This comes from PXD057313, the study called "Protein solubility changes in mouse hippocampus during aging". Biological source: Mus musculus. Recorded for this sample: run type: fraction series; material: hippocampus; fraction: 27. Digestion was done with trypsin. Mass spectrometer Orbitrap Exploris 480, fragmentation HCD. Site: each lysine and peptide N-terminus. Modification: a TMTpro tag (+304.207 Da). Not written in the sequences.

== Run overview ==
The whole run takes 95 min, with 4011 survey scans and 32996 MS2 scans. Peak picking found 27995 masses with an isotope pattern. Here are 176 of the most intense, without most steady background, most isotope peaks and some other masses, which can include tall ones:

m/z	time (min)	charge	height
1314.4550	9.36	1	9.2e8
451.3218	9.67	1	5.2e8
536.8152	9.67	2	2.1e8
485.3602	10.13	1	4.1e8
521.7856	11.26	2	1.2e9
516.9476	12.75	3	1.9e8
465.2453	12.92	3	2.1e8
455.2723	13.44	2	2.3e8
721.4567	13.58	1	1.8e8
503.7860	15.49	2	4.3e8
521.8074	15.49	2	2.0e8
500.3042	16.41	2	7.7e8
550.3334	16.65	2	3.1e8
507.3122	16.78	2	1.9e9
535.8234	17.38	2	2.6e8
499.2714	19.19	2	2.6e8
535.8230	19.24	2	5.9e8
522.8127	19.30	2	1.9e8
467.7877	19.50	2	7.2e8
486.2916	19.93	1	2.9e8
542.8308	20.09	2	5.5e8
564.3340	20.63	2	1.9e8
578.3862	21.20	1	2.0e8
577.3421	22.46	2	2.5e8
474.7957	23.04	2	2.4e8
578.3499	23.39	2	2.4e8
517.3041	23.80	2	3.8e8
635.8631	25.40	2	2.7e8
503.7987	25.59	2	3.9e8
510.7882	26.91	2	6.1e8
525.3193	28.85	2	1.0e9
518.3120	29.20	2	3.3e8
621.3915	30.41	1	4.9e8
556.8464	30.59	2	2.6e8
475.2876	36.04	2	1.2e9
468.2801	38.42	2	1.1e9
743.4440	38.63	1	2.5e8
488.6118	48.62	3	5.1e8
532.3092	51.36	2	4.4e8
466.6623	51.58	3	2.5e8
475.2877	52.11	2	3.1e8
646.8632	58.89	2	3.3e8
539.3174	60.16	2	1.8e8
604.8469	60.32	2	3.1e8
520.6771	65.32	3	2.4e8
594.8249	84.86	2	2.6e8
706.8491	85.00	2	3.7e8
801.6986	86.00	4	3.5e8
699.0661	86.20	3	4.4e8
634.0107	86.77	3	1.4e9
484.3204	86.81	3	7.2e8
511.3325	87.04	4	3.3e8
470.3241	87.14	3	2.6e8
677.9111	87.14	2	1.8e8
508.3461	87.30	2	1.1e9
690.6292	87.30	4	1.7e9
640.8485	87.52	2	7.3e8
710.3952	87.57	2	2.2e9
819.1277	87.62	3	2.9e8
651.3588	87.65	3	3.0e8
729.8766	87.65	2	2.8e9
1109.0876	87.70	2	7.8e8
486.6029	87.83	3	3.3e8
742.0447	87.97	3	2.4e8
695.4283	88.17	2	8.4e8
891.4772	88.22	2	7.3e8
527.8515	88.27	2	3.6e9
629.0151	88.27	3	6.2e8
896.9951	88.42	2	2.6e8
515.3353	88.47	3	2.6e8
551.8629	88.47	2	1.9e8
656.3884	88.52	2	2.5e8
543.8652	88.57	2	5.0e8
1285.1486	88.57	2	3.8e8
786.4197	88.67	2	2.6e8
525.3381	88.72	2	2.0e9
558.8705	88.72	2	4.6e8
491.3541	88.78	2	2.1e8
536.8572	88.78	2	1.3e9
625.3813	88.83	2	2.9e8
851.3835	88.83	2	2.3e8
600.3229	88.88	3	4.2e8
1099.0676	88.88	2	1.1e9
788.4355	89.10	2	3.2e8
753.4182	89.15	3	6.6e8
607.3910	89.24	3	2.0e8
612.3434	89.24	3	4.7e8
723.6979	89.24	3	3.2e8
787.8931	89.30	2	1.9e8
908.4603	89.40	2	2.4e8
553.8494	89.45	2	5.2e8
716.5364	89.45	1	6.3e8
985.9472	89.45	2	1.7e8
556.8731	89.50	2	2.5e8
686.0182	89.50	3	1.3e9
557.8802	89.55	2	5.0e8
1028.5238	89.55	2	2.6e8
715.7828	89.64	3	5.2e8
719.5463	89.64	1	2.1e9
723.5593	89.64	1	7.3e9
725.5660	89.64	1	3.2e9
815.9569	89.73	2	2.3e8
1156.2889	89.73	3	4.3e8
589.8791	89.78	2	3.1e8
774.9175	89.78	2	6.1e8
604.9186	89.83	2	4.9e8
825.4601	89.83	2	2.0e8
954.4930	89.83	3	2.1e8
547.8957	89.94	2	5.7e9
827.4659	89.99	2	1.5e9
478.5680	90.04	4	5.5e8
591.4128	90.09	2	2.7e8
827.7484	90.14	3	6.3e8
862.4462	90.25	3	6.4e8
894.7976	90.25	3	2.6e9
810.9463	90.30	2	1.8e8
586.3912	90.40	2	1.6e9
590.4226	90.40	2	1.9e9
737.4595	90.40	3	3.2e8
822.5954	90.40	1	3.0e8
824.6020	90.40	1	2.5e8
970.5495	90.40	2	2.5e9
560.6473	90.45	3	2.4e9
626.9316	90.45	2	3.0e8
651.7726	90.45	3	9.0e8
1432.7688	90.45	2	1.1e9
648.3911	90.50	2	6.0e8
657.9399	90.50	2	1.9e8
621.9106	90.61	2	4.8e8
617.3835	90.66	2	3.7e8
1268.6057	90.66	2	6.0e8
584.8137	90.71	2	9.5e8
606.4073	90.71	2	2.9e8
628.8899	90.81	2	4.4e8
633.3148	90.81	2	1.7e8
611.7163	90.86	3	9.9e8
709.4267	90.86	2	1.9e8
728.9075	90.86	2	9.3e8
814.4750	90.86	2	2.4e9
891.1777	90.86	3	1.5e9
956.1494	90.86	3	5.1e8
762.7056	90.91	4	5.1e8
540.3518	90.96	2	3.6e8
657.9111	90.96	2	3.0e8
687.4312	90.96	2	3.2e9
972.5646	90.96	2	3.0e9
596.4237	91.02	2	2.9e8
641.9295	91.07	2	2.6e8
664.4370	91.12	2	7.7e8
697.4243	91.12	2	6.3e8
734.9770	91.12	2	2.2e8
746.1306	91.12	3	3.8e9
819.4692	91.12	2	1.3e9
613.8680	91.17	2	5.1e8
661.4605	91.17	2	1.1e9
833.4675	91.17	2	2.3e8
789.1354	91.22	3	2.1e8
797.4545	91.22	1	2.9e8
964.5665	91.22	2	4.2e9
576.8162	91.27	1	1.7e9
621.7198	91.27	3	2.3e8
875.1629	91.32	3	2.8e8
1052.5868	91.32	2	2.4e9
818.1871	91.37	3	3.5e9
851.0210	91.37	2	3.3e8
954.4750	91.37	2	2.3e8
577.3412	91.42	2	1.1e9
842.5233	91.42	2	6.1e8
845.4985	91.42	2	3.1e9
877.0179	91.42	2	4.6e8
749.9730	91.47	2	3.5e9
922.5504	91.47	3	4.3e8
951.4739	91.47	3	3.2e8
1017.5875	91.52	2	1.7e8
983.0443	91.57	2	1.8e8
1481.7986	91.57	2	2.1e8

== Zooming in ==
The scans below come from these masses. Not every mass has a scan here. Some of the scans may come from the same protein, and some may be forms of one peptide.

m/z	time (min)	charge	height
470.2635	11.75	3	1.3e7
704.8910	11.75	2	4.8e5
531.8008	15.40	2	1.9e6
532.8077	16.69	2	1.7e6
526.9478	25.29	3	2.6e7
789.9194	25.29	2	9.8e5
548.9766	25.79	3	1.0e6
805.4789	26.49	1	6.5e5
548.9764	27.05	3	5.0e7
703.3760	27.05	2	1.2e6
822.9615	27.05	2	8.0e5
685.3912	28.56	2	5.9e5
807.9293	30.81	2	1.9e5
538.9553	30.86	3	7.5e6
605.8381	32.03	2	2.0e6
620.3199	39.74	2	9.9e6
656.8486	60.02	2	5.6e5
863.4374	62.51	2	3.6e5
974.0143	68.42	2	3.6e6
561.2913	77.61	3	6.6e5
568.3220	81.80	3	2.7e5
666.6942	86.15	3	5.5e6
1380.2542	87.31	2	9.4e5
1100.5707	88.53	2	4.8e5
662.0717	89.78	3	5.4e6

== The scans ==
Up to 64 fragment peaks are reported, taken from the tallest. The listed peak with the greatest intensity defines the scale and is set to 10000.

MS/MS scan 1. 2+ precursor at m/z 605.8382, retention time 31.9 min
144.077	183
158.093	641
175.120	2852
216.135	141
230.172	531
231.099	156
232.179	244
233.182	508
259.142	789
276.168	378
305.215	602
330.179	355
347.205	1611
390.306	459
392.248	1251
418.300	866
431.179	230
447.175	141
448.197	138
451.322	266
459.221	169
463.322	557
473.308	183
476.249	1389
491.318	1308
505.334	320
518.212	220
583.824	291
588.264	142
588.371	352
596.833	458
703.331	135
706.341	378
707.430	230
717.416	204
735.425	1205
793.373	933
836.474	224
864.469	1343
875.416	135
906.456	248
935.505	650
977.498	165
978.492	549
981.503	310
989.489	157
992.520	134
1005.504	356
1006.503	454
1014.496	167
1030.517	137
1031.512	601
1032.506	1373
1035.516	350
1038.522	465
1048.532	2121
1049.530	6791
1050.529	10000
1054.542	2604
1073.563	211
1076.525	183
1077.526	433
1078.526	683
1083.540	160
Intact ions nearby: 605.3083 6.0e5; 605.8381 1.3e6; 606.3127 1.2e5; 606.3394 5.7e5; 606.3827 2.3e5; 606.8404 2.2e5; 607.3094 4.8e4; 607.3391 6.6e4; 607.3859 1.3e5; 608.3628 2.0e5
Annotated peaks: 158.093 y1-17, 175.120 y1, 259.142 y2-17, 276.168 y2, 305.215 tag ion, 330.179 y3-17, 347.205 y3, 390.306 a1, 418.300 b1, 431.179 internal-TEEA, 447.175 internal-STEE, 459.221 y4-17, 476.249 y4, 505.334 b2, 588.264 y5-17, 588.371 b3-18, 596.833 precursor-18^2, 706.341 y6, 707.430 a4, 717.416 b4-18, 735.425 b4, 793.373 y7, 836.474 a5, 864.469 b5, 935.505 b6
Top candidate: LSTEEATR (99%)
From: Regulator of G-protein signaling 8 (Rgs8, Q8BXT1)

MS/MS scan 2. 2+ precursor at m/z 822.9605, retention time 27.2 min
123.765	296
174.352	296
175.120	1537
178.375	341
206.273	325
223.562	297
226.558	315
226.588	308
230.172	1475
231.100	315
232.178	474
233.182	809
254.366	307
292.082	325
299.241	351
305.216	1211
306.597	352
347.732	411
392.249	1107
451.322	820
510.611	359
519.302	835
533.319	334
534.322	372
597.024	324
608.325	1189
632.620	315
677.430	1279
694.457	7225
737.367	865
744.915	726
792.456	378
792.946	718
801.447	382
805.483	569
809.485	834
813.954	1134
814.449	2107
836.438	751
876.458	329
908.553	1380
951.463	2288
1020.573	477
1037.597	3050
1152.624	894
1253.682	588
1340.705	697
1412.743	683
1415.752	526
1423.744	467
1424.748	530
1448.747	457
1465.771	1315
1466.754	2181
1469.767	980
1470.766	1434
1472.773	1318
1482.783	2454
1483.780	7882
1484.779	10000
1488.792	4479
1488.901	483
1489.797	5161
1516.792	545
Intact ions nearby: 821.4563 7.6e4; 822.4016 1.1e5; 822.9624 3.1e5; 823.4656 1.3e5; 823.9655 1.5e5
Annotated peaks: 175.120 y1, 305.216 tag ion, 392.249 b1, 519.302 y6^2, 608.325 b3, 677.430 y3-17, 694.457 y3, 737.367 b4, 792.456 y4-17, 809.485 y4, 813.954 precursor-18^2, 814.449 precursor-17^2, 836.438 b5, 908.553 y5, 951.463 b6, 1020.573 y6-17, 1037.597 y6, 1152.624 y7, 1253.682 y8
Top candidate: STDEVDSKR (99%)
From: Spectrin beta chain, non-erythrocytic 1 (Sptbn1, Q62261)

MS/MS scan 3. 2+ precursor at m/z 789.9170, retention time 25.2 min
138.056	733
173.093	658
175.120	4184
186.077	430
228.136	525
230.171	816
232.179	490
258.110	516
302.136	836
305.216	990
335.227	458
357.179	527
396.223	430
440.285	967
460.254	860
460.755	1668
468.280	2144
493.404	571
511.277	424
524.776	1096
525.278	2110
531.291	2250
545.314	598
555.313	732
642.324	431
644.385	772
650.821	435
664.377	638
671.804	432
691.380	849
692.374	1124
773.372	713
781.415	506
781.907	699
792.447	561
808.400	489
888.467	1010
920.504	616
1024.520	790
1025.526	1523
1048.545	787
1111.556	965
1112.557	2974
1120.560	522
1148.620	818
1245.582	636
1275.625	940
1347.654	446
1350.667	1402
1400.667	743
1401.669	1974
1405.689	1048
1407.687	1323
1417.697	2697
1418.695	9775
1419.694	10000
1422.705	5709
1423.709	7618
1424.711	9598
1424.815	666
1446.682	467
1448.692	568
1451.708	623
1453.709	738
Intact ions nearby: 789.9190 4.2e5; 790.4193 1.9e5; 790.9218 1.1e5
Annotated peaks: 175.120 y1, 305.216 tag ion, 440.285 a1, 460.254 b5^2, 468.280 b1, 524.776 b6^2, 531.291 y4, 555.313 b2, 642.324 y5-18, 664.377 a3, 692.374 b3, 1024.520 y8, 1048.545 b6, 1111.556 y9
Top candidate: YSHVQEVQER (99%)
From: Ubiquitin carboxyl-terminal hydrolase 9X (Usp9x, P70398) (or a close relative)

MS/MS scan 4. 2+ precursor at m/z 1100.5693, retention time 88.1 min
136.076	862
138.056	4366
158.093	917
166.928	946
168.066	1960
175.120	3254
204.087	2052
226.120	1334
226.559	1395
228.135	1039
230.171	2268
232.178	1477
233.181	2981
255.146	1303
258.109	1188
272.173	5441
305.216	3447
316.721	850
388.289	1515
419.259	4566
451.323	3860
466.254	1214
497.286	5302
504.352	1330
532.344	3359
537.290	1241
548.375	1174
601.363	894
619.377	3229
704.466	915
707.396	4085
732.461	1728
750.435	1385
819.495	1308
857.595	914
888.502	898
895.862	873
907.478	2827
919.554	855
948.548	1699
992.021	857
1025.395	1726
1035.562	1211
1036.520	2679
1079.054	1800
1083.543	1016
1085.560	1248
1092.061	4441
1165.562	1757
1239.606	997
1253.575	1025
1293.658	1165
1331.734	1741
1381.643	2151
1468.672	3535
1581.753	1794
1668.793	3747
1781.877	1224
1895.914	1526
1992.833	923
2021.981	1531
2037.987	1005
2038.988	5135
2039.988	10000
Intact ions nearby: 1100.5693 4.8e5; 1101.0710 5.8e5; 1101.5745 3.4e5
Annotated peaks: 158.093 y1-17, 175.120 y1, 255.146 y2-17, 258.109 internal-AEG, 272.173 y2, 305.216 tag ion, 419.259 b1, 466.254 y4, 504.352 a2, 532.344 b2, 537.290 y5, 601.363 b3-18, 619.377 b3, 704.466 a4, 707.396 y7, 732.461 b4, 819.495 b5, 907.478 y9, 1035.562 b7, 1036.520 y10, 1092.061 precursor-17^2, 1165.562 y11, 1293.658 b9, 1381.643 y13, 1468.672 y14, 1581.753 y15, 1668.793 y16, 1781.877 y17
Top candidate: NISLSSEEEAEGLAGHPR (99%)
From: Rab-like protein 6 (Rabl6, Q5U3K5)

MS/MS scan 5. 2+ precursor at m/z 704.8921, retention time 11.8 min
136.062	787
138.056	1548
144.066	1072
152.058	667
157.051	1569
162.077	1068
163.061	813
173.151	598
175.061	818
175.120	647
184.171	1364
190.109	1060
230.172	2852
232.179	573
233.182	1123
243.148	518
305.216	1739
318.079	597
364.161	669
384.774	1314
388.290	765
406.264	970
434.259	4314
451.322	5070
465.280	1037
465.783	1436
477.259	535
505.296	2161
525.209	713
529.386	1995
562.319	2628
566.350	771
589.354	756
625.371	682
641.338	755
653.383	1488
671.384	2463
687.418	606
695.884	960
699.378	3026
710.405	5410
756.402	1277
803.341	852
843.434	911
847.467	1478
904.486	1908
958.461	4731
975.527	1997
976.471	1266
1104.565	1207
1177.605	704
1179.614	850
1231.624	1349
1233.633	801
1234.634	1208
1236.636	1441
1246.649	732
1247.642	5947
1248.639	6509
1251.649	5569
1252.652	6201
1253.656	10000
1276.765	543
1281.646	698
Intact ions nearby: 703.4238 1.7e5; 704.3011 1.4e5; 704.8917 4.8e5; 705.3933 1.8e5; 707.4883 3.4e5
Annotated peaks: 305.216 tag ion, 406.264 a1, 434.259 b1, 451.322 y1, 505.296 b2, 562.319 b3, 566.350 y2, 653.383 y3, 671.384 a4, 695.884 precursor-18^2, 699.378 b4, 710.405 y4, 756.402 b5, 843.434 b6, 847.467 y5, 904.486 y6, 958.461 b7, 975.527 y7
Top candidate: EAGHGSDK (99%)
From: Plasma membrane calcium-transporting ATPase 4 (Atp2b4, Q6Q477)

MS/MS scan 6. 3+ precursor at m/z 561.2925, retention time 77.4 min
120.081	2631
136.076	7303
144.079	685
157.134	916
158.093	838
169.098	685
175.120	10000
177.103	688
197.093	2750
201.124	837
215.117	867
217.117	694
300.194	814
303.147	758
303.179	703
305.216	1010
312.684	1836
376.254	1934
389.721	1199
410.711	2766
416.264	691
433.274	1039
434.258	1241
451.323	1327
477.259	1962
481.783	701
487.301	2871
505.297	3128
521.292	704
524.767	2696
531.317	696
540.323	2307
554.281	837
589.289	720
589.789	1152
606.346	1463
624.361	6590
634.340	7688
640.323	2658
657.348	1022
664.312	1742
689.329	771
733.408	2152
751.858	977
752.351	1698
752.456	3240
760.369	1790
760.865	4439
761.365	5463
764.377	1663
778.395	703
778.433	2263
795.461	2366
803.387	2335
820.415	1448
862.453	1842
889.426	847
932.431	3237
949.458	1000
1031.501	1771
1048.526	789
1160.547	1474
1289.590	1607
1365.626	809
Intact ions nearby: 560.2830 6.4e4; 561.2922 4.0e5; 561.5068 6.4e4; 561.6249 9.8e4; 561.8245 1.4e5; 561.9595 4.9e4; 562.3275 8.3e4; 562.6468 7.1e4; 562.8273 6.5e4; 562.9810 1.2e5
Annotated peaks: 136.076 imm Y, 158.093 y1-17, 175.120 y1, 305.216 tag ion, 376.254 b1, 410.711 y5^2, 477.259 y3-17, 505.297 b2, 524.767 y7^2, 589.289 y8^2, 606.346 a3, 634.340 b3, 640.323 y4-17, 657.348 y4, 733.408 b4, 803.387 y5-17, 820.415 y5, 862.453 b5, 932.431 y6-17, 949.458 y6, 1031.501 y7-17, 1048.526 y7, 1160.547 y8-17, 1289.590 y9-17
Top candidate: AEEVEYYYRR (99%)
From: Kinesin light chain (Klc2, Q91YS4)

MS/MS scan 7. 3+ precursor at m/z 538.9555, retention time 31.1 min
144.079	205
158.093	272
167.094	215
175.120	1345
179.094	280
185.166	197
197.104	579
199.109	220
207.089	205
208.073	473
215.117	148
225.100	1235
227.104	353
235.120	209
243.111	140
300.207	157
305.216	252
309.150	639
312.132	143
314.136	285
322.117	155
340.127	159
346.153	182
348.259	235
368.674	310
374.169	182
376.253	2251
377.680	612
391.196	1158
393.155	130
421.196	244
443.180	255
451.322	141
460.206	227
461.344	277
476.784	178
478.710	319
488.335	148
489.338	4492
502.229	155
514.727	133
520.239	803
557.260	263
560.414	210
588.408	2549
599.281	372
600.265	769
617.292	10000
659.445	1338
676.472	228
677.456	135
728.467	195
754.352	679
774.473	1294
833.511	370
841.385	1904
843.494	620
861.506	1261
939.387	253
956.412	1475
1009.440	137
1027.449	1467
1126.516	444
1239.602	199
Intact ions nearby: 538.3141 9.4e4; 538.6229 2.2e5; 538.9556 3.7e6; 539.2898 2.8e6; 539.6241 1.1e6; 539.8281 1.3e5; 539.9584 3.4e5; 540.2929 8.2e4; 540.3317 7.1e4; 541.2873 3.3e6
Annotated peaks: 158.093 y1-17, 175.120 y1, 197.104 internal-SH-28, 199.109 internal-PE-28, 207.089 internal-SH-18, 225.100 internal-SH, 227.104 internal-PE, 235.120 internal-HP, 305.216 tag ion, 309.150 y5^2, 314.136 internal-PES, 322.117 internal-DSH-18, 340.127 internal-DSH, 348.259 a1, 368.674 y6-18^2, 374.169 y3-17, 376.253 b1, 377.680 y6^2, 391.196 y3, 421.196 y7^2, 443.180 internal-PESE, 461.344 a2, 478.710 y8^2, 489.338 b2, 502.229 y4-18, 520.239 y4, 560.414 a3, 588.408 b3, 599.281 y5-18, 600.265 y5-17, 617.292 y5, 659.445 b4, 754.352 y6, 774.473 b5, 833.511 a6, 841.385 y7, 843.494 b6-18, 861.506 b6, 939.387 y8-17, 956.412 y8, 1009.440 y9-18, 1027.449 y9, 1126.516 y10, 1239.602 y11
Top candidate: ALVADSHPESER (99%)
From: Spectrin beta chain, non-erythrocytic 1 (Sptbn1, Q62261)

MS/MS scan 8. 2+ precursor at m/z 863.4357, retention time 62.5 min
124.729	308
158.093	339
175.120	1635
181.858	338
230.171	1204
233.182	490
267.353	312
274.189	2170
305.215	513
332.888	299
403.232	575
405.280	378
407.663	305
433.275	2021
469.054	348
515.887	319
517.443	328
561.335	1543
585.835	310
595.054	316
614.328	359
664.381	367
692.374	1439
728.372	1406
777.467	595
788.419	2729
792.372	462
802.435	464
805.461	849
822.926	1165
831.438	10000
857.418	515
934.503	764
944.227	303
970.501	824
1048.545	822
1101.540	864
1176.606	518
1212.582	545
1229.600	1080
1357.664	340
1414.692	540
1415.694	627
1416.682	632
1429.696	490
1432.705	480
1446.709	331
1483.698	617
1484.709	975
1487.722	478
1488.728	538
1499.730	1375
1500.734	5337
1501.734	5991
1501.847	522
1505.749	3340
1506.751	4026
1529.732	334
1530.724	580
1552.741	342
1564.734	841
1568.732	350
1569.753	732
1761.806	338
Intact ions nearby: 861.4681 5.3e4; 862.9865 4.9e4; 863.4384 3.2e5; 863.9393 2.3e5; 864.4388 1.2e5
Annotated peaks: 158.093 y1-17, 175.120 y1, 274.189 y2, 305.215 tag ion, 403.232 y3, 405.280 a1, 433.275 b1, 561.335 b2, 614.328 y5-64, 664.381 a3, 692.374 b3, 728.372 y6-64, 777.467 a4, 792.372 y6, 805.461 b4, 831.438 precursor-64^2, 857.418 y7-64, 934.503 b5, 970.501 y8-64, 1048.545 b6, 1101.540 y9-64, 1176.606 b7, 1229.600 y10-64
Top candidate: QQMLENQM(ox)EVR (99%)
From: Spectrin beta chain, non-erythrocytic 1 (Sptbn1, Q62261)

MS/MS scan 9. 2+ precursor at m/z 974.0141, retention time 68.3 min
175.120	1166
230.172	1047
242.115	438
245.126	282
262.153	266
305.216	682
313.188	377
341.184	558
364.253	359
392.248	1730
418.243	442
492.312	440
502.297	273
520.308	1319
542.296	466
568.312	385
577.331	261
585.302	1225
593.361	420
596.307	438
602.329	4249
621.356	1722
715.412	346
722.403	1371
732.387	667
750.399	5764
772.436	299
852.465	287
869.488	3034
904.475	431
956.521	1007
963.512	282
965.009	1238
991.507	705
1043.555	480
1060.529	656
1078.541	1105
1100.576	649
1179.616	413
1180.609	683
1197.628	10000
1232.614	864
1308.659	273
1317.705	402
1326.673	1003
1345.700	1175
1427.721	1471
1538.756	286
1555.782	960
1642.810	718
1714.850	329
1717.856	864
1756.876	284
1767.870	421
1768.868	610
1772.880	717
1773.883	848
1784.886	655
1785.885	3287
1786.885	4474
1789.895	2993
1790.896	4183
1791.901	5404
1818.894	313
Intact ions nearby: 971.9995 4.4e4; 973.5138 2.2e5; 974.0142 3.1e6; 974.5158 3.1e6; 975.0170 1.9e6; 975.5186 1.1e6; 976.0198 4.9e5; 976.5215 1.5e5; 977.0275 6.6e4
Annotated peaks: 175.120 y1, 242.115 internal-PGS, 245.126 y2-17, 262.153 y2, 305.216 tag ion, 341.184 internal-PSGV, 364.253 a1, 392.248 b1, 418.243 y4, 492.312 a2, 502.297 b2-18, 520.308 b2, 585.302 y6-17, 593.361 a3, 602.329 y6, 621.356 b3, 715.412 y7, 722.403 a4, 732.387 b4-18, 750.399 b4, 772.436 y8, 852.465 y9-17, 869.488 y9, 904.475 b6, 956.521 y10, 963.512 a7, 965.009 precursor-18^2, 991.507 b7, 1043.555 y11, 1060.529 b8-18, 1078.541 b8, 1100.576 y12, 1179.616 y13-18, 1180.609 y13-17, 1197.628 y13, 1232.614 b10, 1308.659 y14-18, 1317.705 a11, 1326.673 y14, 1345.700 b11, 1427.721 y15, 1538.756 y16-17, 1555.782 y16
Top candidate: SQTEPGSSPGIPSGVSR (99%)
From: 3-phosphoinositide-dependent protein kinase 1 (Pdpk1, Q9Z2A0)

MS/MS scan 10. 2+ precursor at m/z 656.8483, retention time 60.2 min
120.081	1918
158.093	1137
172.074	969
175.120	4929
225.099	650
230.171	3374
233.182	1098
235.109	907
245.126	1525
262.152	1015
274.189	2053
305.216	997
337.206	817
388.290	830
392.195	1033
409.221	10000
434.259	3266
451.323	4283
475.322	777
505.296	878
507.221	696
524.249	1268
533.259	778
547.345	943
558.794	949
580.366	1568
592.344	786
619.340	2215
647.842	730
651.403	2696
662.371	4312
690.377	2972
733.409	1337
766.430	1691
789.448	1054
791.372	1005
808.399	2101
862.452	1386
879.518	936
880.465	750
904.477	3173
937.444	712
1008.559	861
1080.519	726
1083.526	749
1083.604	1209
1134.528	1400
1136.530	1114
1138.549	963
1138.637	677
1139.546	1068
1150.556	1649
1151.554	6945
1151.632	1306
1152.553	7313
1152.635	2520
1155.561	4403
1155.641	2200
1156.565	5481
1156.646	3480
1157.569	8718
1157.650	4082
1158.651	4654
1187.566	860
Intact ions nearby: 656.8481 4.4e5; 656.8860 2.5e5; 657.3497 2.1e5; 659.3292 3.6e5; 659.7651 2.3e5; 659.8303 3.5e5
Annotated peaks: 120.081 imm F, 158.093 y1-17, 175.120 y1, 245.126 y2-17, 262.152 y2, 305.216 tag ion, 392.195 y3-17, 409.221 y3, 505.296 b2, 507.221 y4-17, 524.249 y4, 619.340 b3, 647.842 precursor-18^2, 690.377 b4, 789.448 b5, 791.372 y7-17, 808.399 y7, 904.477 b6, 937.444 y8
Top candidate: AENAVDFSR (99%)
From: Semaphorin-5A (Sema5a, Q62217)

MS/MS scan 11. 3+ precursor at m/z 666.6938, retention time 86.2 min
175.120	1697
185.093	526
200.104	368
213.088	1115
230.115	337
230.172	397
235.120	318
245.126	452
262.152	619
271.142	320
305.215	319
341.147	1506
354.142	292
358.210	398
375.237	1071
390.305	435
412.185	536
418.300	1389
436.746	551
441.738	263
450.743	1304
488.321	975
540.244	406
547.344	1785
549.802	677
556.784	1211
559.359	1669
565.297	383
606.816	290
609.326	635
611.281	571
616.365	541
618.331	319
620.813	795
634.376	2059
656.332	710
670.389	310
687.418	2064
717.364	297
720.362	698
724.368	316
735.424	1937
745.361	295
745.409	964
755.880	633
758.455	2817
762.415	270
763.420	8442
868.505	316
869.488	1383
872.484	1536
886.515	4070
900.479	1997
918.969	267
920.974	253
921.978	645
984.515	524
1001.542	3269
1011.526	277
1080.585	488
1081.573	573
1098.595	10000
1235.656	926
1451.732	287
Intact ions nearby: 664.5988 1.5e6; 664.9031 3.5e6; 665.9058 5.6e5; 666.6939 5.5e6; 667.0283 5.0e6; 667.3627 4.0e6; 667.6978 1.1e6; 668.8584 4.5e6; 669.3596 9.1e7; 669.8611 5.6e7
Annotated peaks: 175.120 y1, 185.093 internal-PD-28, 200.104 internal-QA, 213.088 internal-PD, 235.120 internal-HP, 245.126 y2-17, 262.152 y2, 271.142 internal-AQA, 305.215 tag ion, 341.147 internal-PDQ, 354.142 internal-SEH, 358.210 y3-17, 375.237 y3, 390.305 a1, 412.185 internal-PDQA, 418.300 b1, 441.738 b5-18^2, 450.743 b5^2, 488.321 y4, 540.244 internal-PDQAQ, 547.344 b2, 549.802 y10^2, 556.784 b7^2, 559.359 y5, 609.326 y11-18^2, 611.281 internal-PDQAQA, 616.365 b3-18, 618.331 y11^2, 620.813 b8^2, 634.376 b3, 656.332 b9^2, 670.389 y6-17, 687.418 y6, 717.364 y13-18^2, 720.362 b10^2, 735.424 a4, 745.409 b4-18, 755.880 b11^2, 758.455 y7, 763.420 b4, 868.505 y8-18, 869.488 y8-17, 872.484 a5, 886.515 y8, 900.479 b5, 984.515 y9-17, 1001.542 y9, 1080.585 y10-18, 1081.573 y10-17, 1098.595 y10, 1235.656 y11, 1451.732 y13
Top candidate: LESEHPDQAQAILSR (99%)
From: Spectrin beta chain, non-erythrocytic 1 (Sptbn1, Q62261)

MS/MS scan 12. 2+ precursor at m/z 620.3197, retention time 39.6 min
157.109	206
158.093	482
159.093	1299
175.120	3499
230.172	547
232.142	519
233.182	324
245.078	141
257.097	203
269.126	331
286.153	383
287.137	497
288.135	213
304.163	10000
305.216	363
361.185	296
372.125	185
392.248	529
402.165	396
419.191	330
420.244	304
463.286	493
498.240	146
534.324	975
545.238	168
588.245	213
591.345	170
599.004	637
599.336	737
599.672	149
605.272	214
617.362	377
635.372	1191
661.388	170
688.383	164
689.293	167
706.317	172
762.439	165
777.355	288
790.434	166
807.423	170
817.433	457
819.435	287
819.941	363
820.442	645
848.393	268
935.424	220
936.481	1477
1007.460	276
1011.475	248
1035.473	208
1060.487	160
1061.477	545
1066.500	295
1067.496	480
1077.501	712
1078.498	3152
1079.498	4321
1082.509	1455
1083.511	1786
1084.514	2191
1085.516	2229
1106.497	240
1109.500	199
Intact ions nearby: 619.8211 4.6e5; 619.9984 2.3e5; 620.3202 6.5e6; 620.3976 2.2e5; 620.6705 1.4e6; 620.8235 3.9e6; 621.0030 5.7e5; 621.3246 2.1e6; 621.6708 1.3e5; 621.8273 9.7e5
Annotated peaks: 157.109 y1-18, 158.093 y1-17, 159.093 imm W, 175.120 y1, 245.078 internal-DE, 286.153 y2-18, 287.137 y2-17, 288.135 internal-TW, 304.163 y2, 305.216 tag ion, 392.248 b1, 402.165 y3-17, 419.191 y3, 463.286 b2, 534.324 b3, 588.245 y4-17, 605.272 y4, 617.362 b4-18, 635.372 b4, 689.293 y5-17, 706.317 y5, 777.355 y6, 848.393 y7, 936.481 b6
Top candidate: SAATWDER (99%)
From: Spectrin beta chain, non-erythrocytic 1 (Sptbn1, Q62261)

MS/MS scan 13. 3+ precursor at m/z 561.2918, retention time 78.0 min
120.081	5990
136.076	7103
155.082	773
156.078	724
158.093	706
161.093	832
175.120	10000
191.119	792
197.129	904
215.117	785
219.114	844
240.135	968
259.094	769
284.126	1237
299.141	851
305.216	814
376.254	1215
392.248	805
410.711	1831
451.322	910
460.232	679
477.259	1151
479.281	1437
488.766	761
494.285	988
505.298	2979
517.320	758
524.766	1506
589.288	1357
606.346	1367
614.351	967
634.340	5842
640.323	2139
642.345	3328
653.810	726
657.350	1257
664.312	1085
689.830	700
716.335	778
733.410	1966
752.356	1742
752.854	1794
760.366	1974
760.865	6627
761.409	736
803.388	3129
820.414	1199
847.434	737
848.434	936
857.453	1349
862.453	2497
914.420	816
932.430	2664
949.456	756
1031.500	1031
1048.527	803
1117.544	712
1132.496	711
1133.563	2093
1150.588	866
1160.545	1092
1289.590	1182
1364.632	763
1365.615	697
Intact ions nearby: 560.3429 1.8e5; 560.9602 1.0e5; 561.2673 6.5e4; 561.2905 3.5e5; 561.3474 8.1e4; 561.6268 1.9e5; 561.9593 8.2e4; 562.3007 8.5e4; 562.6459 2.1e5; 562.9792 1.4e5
Same precursor as scan 6. Shared peaks include that scan's y1, y4, y5, y5^2, y6, y7, y7^2 and y8^2.
Annotated peaks: 136.076 imm Y, 158.093 y1-17, 175.120 y1, 259.094 internal-EE, 305.216 tag ion, 376.254 b1, 410.711 y5^2, 477.259 y3-17, 494.285 y3, 505.298 b2, 524.766 y7^2, 589.288 y8^2, 606.346 a3, 634.340 b3, 640.323 y4-17, 653.810 y9^2, 657.350 y4, 733.410 b4, 803.388 y5-17, 820.414 y5, 862.453 b5, 932.430 y6-17, 949.456 y6, 1031.500 y7-17, 1048.527 y7, 1160.545 y8-17, 1289.590 y9-17
Top candidate: AEEVEYYYRR (99%)
From: Kinesin light chain (Klc2, Q91YS4)

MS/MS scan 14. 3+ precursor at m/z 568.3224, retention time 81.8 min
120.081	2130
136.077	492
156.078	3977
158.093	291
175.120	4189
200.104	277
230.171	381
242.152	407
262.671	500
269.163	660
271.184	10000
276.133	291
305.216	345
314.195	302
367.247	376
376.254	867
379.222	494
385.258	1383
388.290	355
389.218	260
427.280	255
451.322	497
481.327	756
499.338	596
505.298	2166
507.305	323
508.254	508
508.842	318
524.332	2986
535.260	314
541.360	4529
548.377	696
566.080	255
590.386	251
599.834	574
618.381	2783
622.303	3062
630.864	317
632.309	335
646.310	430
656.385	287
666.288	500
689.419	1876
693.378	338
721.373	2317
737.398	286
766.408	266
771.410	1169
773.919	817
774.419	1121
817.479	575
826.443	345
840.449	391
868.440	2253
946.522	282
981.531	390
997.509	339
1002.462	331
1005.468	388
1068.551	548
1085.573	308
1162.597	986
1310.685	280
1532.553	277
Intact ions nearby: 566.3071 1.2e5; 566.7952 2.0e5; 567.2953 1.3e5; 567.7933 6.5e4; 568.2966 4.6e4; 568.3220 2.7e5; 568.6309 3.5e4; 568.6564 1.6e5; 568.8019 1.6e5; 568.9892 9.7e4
Annotated peaks: 158.093 y1-17, 175.120 y1, 200.104 internal-AQ, 262.671 y4-17^2, 271.184 y4^2, 305.216 tag ion, 314.195 y2-17, 367.247 internal-PLR, 376.254 b1, 379.222 y6^2, 427.280 y3-17, 505.298 b2, 524.332 y4-17, 541.360 y4, 590.386 a3, 599.834 y10^2, 618.381 b3, 656.385 y5, 689.419 b4, 817.479 b5, 946.522 b6, 997.509 y8-17, 1068.551 y9-17, 1085.573 y9, 1162.597 b8, 1310.685 y11-17
Top candidate: AELAQETDPLRR (99%)
From: DNA polymerase delta catalytic subunit (Pold1, P52431)

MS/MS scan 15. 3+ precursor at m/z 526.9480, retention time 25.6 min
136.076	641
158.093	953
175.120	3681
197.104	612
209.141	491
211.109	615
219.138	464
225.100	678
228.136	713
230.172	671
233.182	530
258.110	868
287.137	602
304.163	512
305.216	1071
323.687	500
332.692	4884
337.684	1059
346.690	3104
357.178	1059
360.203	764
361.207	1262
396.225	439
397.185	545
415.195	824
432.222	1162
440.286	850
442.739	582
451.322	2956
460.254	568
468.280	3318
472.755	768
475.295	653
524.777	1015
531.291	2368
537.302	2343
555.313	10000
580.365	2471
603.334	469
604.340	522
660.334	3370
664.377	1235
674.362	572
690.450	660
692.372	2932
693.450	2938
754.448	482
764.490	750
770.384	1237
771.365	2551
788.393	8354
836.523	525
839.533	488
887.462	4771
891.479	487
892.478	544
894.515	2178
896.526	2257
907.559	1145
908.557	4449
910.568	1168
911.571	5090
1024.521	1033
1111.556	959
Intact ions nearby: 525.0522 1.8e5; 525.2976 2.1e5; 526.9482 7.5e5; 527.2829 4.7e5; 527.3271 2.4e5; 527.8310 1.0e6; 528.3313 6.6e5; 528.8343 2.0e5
The same neutral mass as scan 3, at another charge and at about the same time. Recurring here: that scan's b2, b3, b5^2, b6^2, y1, y4, y8 and y9.
Annotated peaks: 136.076 imm Y, 158.093 y1-17, 175.120 y1, 197.104 internal-SH-28, 225.100 internal-SH, 228.136 internal-VQ, 258.110 internal-QE, 287.137 y2-17, 304.163 y2, 305.216 tag ion, 337.684 b3-18^2, 346.690 b3^2, 357.178 internal-VQE, 396.225 b4^2, 415.195 y3-17, 432.222 y3, 440.286 a1, 460.254 b5^2, 468.280 b1, 524.777 b6^2, 531.291 y4, 537.302 b2-18, 555.313 b2, 660.334 y5, 664.377 a3, 674.362 b3-18, 692.372 b3, 770.384 y6-18, 771.365 y6-17, 788.393 y6, 887.462 y7, 1024.521 y8, 1111.556 y9
Top candidate: YSHVQEVQER (99%)
From: Ubiquitin carboxyl-terminal hydrolase 9X (Usp9x, P70398) (or a close relative)

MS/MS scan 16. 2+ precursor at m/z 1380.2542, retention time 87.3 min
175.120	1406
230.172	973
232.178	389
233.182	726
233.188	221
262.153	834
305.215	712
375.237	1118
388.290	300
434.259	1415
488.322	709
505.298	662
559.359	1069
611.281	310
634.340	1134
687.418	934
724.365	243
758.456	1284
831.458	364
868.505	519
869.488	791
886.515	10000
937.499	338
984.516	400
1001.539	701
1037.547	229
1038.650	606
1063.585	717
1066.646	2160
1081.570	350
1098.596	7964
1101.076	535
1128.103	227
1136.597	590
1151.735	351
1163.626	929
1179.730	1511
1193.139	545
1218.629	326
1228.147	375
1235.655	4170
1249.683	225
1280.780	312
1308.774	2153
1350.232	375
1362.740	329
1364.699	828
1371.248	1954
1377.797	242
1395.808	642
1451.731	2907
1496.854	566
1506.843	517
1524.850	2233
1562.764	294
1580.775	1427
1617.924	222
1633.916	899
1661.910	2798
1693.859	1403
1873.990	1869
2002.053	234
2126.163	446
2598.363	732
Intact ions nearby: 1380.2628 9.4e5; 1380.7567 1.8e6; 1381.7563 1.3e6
Against scan 11, the neutral mass is about 761.43 Da heavier. Recurring here: scan 11's y5, y6, y7, y8, y9, y10, y11 and y13. Moved by the same mass: scan 11's b1 to 1179.730 (b5 here), b2 to 1308.774 (b6 here), b3 to 1395.808 (b7 here), b4 to 1524.850 (b8 here), b5 to 1661.910 (b9 here).
Annotated peaks: 175.120 y1, 262.153 y2, 305.215 tag ion, 375.237 y3, 434.259 b1, 488.322 y4, 505.298 b2, 559.359 y5, 611.281 internal-PDQAQA, 634.340 b3, 687.418 y6, 758.456 y7, 831.458 b9^2, 868.505 y8-18, 869.488 y8-17, 886.515 y8, 937.499 b11^2, 984.516 y9-17, 1001.539 y9, 1038.650 a4, 1063.585 y16^2, 1066.646 b4, 1081.570 y10-17, 1098.596 y10, 1101.076 b14^2, 1128.103 y17^2, 1136.597 b15^2, 1151.735 a5, 1163.626 y18^2, 1179.730 b5, 1193.139 b16^2, 1218.629 y11-17, 1235.655 y11, 1249.683 b17^2, 1280.780 a6, 1308.774 b6, 1364.699 y12, 1371.248 precursor-18^2, 1377.797 b7-18, 1395.808 b7, 1451.731 y13, 1496.854 a8, 1506.843 b8-18, 1524.850 b8, 1562.764 y14-18, 1580.775 y14, 1633.916 a9, 1661.910 b9, 1693.859 y15, 1873.990 b11, 2002.053 b12, 2126.163 y16
Top candidate: EAEKLESEHPDQAQAILSR (99%)
From: Spectrin beta chain, non-erythrocytic 1 (Sptbn1, Q62261)

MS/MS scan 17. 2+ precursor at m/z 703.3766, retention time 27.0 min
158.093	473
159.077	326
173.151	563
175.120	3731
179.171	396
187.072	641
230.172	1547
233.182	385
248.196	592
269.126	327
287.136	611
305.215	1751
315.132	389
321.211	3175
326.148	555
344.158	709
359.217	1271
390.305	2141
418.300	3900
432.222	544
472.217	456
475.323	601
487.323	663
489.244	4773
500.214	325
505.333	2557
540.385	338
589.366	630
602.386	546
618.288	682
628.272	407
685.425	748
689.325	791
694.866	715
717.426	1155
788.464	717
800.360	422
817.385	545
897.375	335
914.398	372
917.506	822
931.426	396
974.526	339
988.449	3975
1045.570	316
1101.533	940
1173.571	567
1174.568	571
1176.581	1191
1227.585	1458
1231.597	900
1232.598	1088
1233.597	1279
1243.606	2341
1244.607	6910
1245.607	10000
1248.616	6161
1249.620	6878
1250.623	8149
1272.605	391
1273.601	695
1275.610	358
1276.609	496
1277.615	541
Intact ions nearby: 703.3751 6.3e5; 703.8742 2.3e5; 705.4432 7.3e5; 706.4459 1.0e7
Annotated peaks: 158.093 y1-17, 175.120 y1, 287.136 y2-17, 305.215 tag ion, 315.132 internal-EGAG, 344.158 y3-17, 390.305 a1, 418.300 b1, 432.222 y4, 472.217 y5-17, 475.323 b2, 489.244 y5, 589.366 b3, 618.288 y6, 689.325 y7, 694.866 precursor-17^2, 717.426 b4, 788.464 b5, 800.360 y8-17, 817.385 y8, 914.398 y9-17, 917.506 b6, 931.426 y9, 974.526 b7, 988.449 y10, 1045.570 b8
Top candidate: IGNQAEGAGER (99%)
From: Poly(rC)-binding protein 4 (Pcbp4, P57724)

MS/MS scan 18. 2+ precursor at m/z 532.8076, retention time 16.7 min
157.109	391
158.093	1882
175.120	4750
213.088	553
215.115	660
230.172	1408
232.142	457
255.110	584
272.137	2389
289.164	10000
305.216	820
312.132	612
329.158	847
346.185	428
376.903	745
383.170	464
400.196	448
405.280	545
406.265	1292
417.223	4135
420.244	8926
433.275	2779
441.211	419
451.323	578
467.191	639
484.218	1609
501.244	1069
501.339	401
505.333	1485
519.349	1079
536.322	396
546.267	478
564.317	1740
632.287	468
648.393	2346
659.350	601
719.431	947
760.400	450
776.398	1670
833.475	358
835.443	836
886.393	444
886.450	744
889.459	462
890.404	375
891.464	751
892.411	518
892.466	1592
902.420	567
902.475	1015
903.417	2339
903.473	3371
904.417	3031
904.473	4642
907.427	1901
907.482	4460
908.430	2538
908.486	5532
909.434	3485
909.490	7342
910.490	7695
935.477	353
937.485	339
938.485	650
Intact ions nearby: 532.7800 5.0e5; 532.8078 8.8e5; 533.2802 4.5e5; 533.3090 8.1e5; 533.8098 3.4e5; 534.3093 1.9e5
Annotated peaks: 157.109 y1-18, 158.093 y1-17, 175.120 y1, 215.115 y2-17, 232.142 y2, 305.216 tag ion, 329.158 y3-17, 346.185 y3, 400.196 y4-17, 406.265 b1, 417.223 y4, 501.339 b2-18, 519.349 b2, 546.267 y5, 648.393 b3, 659.350 y6, 719.431 b4, 833.475 b5
Top candidate: TIEANGR (99%)
From: Dihydropyrimidinase-related protein 1 (Crmp1, P97427)

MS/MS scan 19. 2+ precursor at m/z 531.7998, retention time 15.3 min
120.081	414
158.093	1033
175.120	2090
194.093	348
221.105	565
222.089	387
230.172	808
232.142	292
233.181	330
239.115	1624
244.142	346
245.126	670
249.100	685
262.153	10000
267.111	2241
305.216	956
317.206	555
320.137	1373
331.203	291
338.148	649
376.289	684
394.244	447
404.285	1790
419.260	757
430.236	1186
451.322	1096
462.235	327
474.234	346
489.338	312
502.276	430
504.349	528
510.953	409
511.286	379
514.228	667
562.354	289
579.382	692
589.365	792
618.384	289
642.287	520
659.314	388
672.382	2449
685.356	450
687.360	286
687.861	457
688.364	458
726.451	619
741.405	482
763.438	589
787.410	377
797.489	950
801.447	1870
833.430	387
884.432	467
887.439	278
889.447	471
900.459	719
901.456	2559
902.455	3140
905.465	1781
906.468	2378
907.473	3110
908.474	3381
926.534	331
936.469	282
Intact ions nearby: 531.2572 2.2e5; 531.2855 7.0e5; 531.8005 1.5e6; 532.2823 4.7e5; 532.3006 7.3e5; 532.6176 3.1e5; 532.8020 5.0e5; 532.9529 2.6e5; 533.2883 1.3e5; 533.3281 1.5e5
Annotated peaks: 158.093 y1-17, 175.120 y1, 244.142 y2-18, 245.126 y2-17, 262.153 y2, 305.216 tag ion, 376.289 a1, 404.285 b1, 474.234 y4, 504.349 a2, 514.228 y5-17, 589.365 b3, 642.287 y6-17, 659.314 y6, 801.447 b5
Top candidate: VQGPDSR (80%)
From: Protein TANC1 (Tanc1, Q0VGY8), if the peptide is right

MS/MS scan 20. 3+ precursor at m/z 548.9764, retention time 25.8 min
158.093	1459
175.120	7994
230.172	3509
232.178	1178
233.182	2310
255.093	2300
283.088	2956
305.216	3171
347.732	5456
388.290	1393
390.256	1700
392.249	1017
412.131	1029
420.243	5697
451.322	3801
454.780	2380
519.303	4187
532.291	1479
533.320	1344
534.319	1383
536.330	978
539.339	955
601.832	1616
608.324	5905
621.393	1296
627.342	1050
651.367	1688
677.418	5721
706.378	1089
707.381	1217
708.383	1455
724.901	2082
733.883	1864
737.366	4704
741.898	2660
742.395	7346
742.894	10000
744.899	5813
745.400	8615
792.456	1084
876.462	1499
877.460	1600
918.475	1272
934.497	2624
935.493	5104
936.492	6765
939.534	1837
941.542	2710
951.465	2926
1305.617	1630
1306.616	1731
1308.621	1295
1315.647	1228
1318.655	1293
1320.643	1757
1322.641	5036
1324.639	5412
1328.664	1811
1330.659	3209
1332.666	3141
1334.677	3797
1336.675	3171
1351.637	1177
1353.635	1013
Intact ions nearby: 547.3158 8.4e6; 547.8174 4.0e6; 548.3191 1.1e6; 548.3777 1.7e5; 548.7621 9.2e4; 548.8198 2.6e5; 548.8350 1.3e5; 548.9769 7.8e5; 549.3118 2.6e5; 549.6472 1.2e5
Same neutral mass as scan 2, in a different charge state. The peaks in common include that scan's b1, b3, b4, b6, y1 and y6^2.
Annotated peaks: 158.093 y1-17, 175.120 y1, 305.216 tag ion, 347.732 y3^2, 392.249 b1, 454.780 y5^2, 519.303 y6^2, 608.324 b3, 627.342 y8^2, 737.366 b4, 792.456 y4-17, 951.465 b6
Top candidate: STDEVDSKR (99%)
From: Spectrin beta chain, non-erythrocytic 1 (Sptbn1, Q62261)

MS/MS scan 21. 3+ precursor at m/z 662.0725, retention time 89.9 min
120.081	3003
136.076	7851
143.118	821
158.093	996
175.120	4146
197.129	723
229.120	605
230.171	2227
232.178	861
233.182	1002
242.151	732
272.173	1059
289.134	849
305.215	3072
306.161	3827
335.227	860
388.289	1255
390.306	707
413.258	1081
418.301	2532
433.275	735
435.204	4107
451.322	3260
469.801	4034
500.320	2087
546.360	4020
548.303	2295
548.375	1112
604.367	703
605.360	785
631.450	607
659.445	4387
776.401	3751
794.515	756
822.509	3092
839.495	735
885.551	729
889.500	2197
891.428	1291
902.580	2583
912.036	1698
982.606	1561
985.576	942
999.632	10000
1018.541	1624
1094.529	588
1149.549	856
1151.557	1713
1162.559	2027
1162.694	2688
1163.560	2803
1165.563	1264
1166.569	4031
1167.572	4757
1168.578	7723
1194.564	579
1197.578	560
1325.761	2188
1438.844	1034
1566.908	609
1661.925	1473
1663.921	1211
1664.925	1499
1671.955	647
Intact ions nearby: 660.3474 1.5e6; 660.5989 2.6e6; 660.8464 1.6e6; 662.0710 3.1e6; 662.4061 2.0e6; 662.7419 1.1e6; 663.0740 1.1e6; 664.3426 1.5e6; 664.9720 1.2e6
Annotated peaks: 136.076 imm Y, 158.093 y1-17, 175.120 y1, 272.173 y2, 305.215 tag ion, 390.306 a1, 418.301 b1, 500.320 y6^2, 546.360 b2, 631.450 a3, 659.445 b3, 794.515 a4, 822.509 b4, 885.551 y5-17, 902.580 y5, 982.606 y6-17, 985.576 b5, 999.632 y6, 1162.694 y7, 1325.761 y8, 1438.844 y9, 1566.908 y10
Top candidate: LQLYYPPTKPR (99%)
From: Jouberin (Ahi1, Q8K3E5)

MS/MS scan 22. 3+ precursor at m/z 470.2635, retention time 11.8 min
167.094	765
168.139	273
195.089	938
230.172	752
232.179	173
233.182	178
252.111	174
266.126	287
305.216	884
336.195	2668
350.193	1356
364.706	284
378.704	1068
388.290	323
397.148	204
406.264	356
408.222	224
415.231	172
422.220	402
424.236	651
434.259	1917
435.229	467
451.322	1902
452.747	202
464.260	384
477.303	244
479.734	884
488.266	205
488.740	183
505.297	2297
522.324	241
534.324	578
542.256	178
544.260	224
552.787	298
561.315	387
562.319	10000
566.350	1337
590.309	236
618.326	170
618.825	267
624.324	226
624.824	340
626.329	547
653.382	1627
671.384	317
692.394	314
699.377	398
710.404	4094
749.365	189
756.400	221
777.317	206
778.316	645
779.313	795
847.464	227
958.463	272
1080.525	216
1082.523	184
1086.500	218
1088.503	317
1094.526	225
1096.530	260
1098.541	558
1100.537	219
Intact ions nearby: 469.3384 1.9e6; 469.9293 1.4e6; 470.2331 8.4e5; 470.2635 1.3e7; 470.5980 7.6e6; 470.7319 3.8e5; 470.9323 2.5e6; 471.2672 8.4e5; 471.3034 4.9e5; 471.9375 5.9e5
Same neutral mass as scan 5, in a different charge state and at about the same time. The peaks in common include that scan's b4, b5, b7, y1, y2, y3, y4 and y5.
Annotated peaks: 167.094 internal-GH-28, 195.089 internal-GH, 252.111 internal-GHG, 266.126 internal-AGH, 305.216 tag ion, 350.193 b4^2, 378.704 b5^2, 397.148 internal-HGSD, 406.264 a1, 415.231 y5-18^2, 422.220 b6^2, 424.236 y5^2, 434.259 b1, 451.322 y1, 452.747 y6^2, 464.260 precursor-18^3, 477.303 a2, 479.734 b7^2, 488.266 y7^2, 505.297 b2, 534.324 a3, 562.319 b3, 566.350 y2, 653.382 y3, 671.384 a4, 692.394 y4-18, 699.377 b4, 710.404 y4, 756.400 b5, 847.464 y5, 958.463 b7
Top candidate: EAGHGSDK (99%)
From: Plasma membrane calcium-transporting ATPase 4 (Atp2b4, Q6Q477)

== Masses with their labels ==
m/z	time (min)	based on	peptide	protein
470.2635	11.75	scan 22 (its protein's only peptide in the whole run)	EAGHGSDK	Atp2b4 (rests on one peptide)
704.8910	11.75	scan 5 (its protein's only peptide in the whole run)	EAGHGSDK	Atp2b4 (rests on one peptide)
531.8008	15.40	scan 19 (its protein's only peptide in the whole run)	VQGPDSR (uncertain)	Tanc1, if the peptide is right (rests on one peptide)
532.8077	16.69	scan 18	TIEANGR	Crmp1
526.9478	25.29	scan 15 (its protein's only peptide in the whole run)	YSHVQEVQER	Usp9x (or a close relative) (rests on one peptide)
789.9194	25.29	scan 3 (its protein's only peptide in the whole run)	YSHVQEVQER	Usp9x (or a close relative) (rests on one peptide)
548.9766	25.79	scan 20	STDEVDSKR	Sptbn1
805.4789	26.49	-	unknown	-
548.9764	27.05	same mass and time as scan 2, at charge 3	STDEVDSKR	Sptbn1
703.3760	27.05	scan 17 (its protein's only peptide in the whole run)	IGNQAEGAGER	Pcbp4 (rests on one peptide)
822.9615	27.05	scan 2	STDEVDSKR	Sptbn1
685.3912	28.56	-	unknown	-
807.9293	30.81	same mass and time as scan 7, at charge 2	ALVADSHPESER	Sptbn1
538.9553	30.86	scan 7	ALVADSHPESER	Sptbn1
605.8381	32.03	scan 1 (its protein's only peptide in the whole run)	LSTEEATR	Rgs8 (rests on one peptide)
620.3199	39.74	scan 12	SAATWDER	Sptbn1
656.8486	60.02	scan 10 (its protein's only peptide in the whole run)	AENAVDFSR	Sema5a (rests on one peptide)
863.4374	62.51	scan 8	QQMLENQM(ox)EVR	Sptbn1
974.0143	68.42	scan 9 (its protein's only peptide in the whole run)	SQTEPGSSPGIPSGVSR	Pdpk1 (rests on one peptide)
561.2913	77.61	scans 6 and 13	AEEVEYYYRR	Klc2
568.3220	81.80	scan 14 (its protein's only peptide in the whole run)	AELAQETDPLRR	Pold1 (rests on one peptide)
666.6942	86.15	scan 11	LESEHPDQAQAILSR	Sptbn1
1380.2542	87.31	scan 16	EAEKLESEHPDQAQAILSR	Sptbn1
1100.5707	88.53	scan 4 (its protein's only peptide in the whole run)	NISLSSEEEAEGLAGHPR	Rabl6 (rests on one peptide)
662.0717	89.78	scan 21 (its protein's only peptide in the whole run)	LQLYYPPTKPR	Ahi1 (rests on one peptide)

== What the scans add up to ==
- Scans 2, 7, 8, 11, 12, 16 and 20: 6 peptides of Spectrin beta chain, non-erythrocytic 1 (Sptbn1, Q62261). These scans cover residues 1018-1036, 1422-1432, 1452-1460, 1657-1668 and 2065-2072 of its 2363 residues.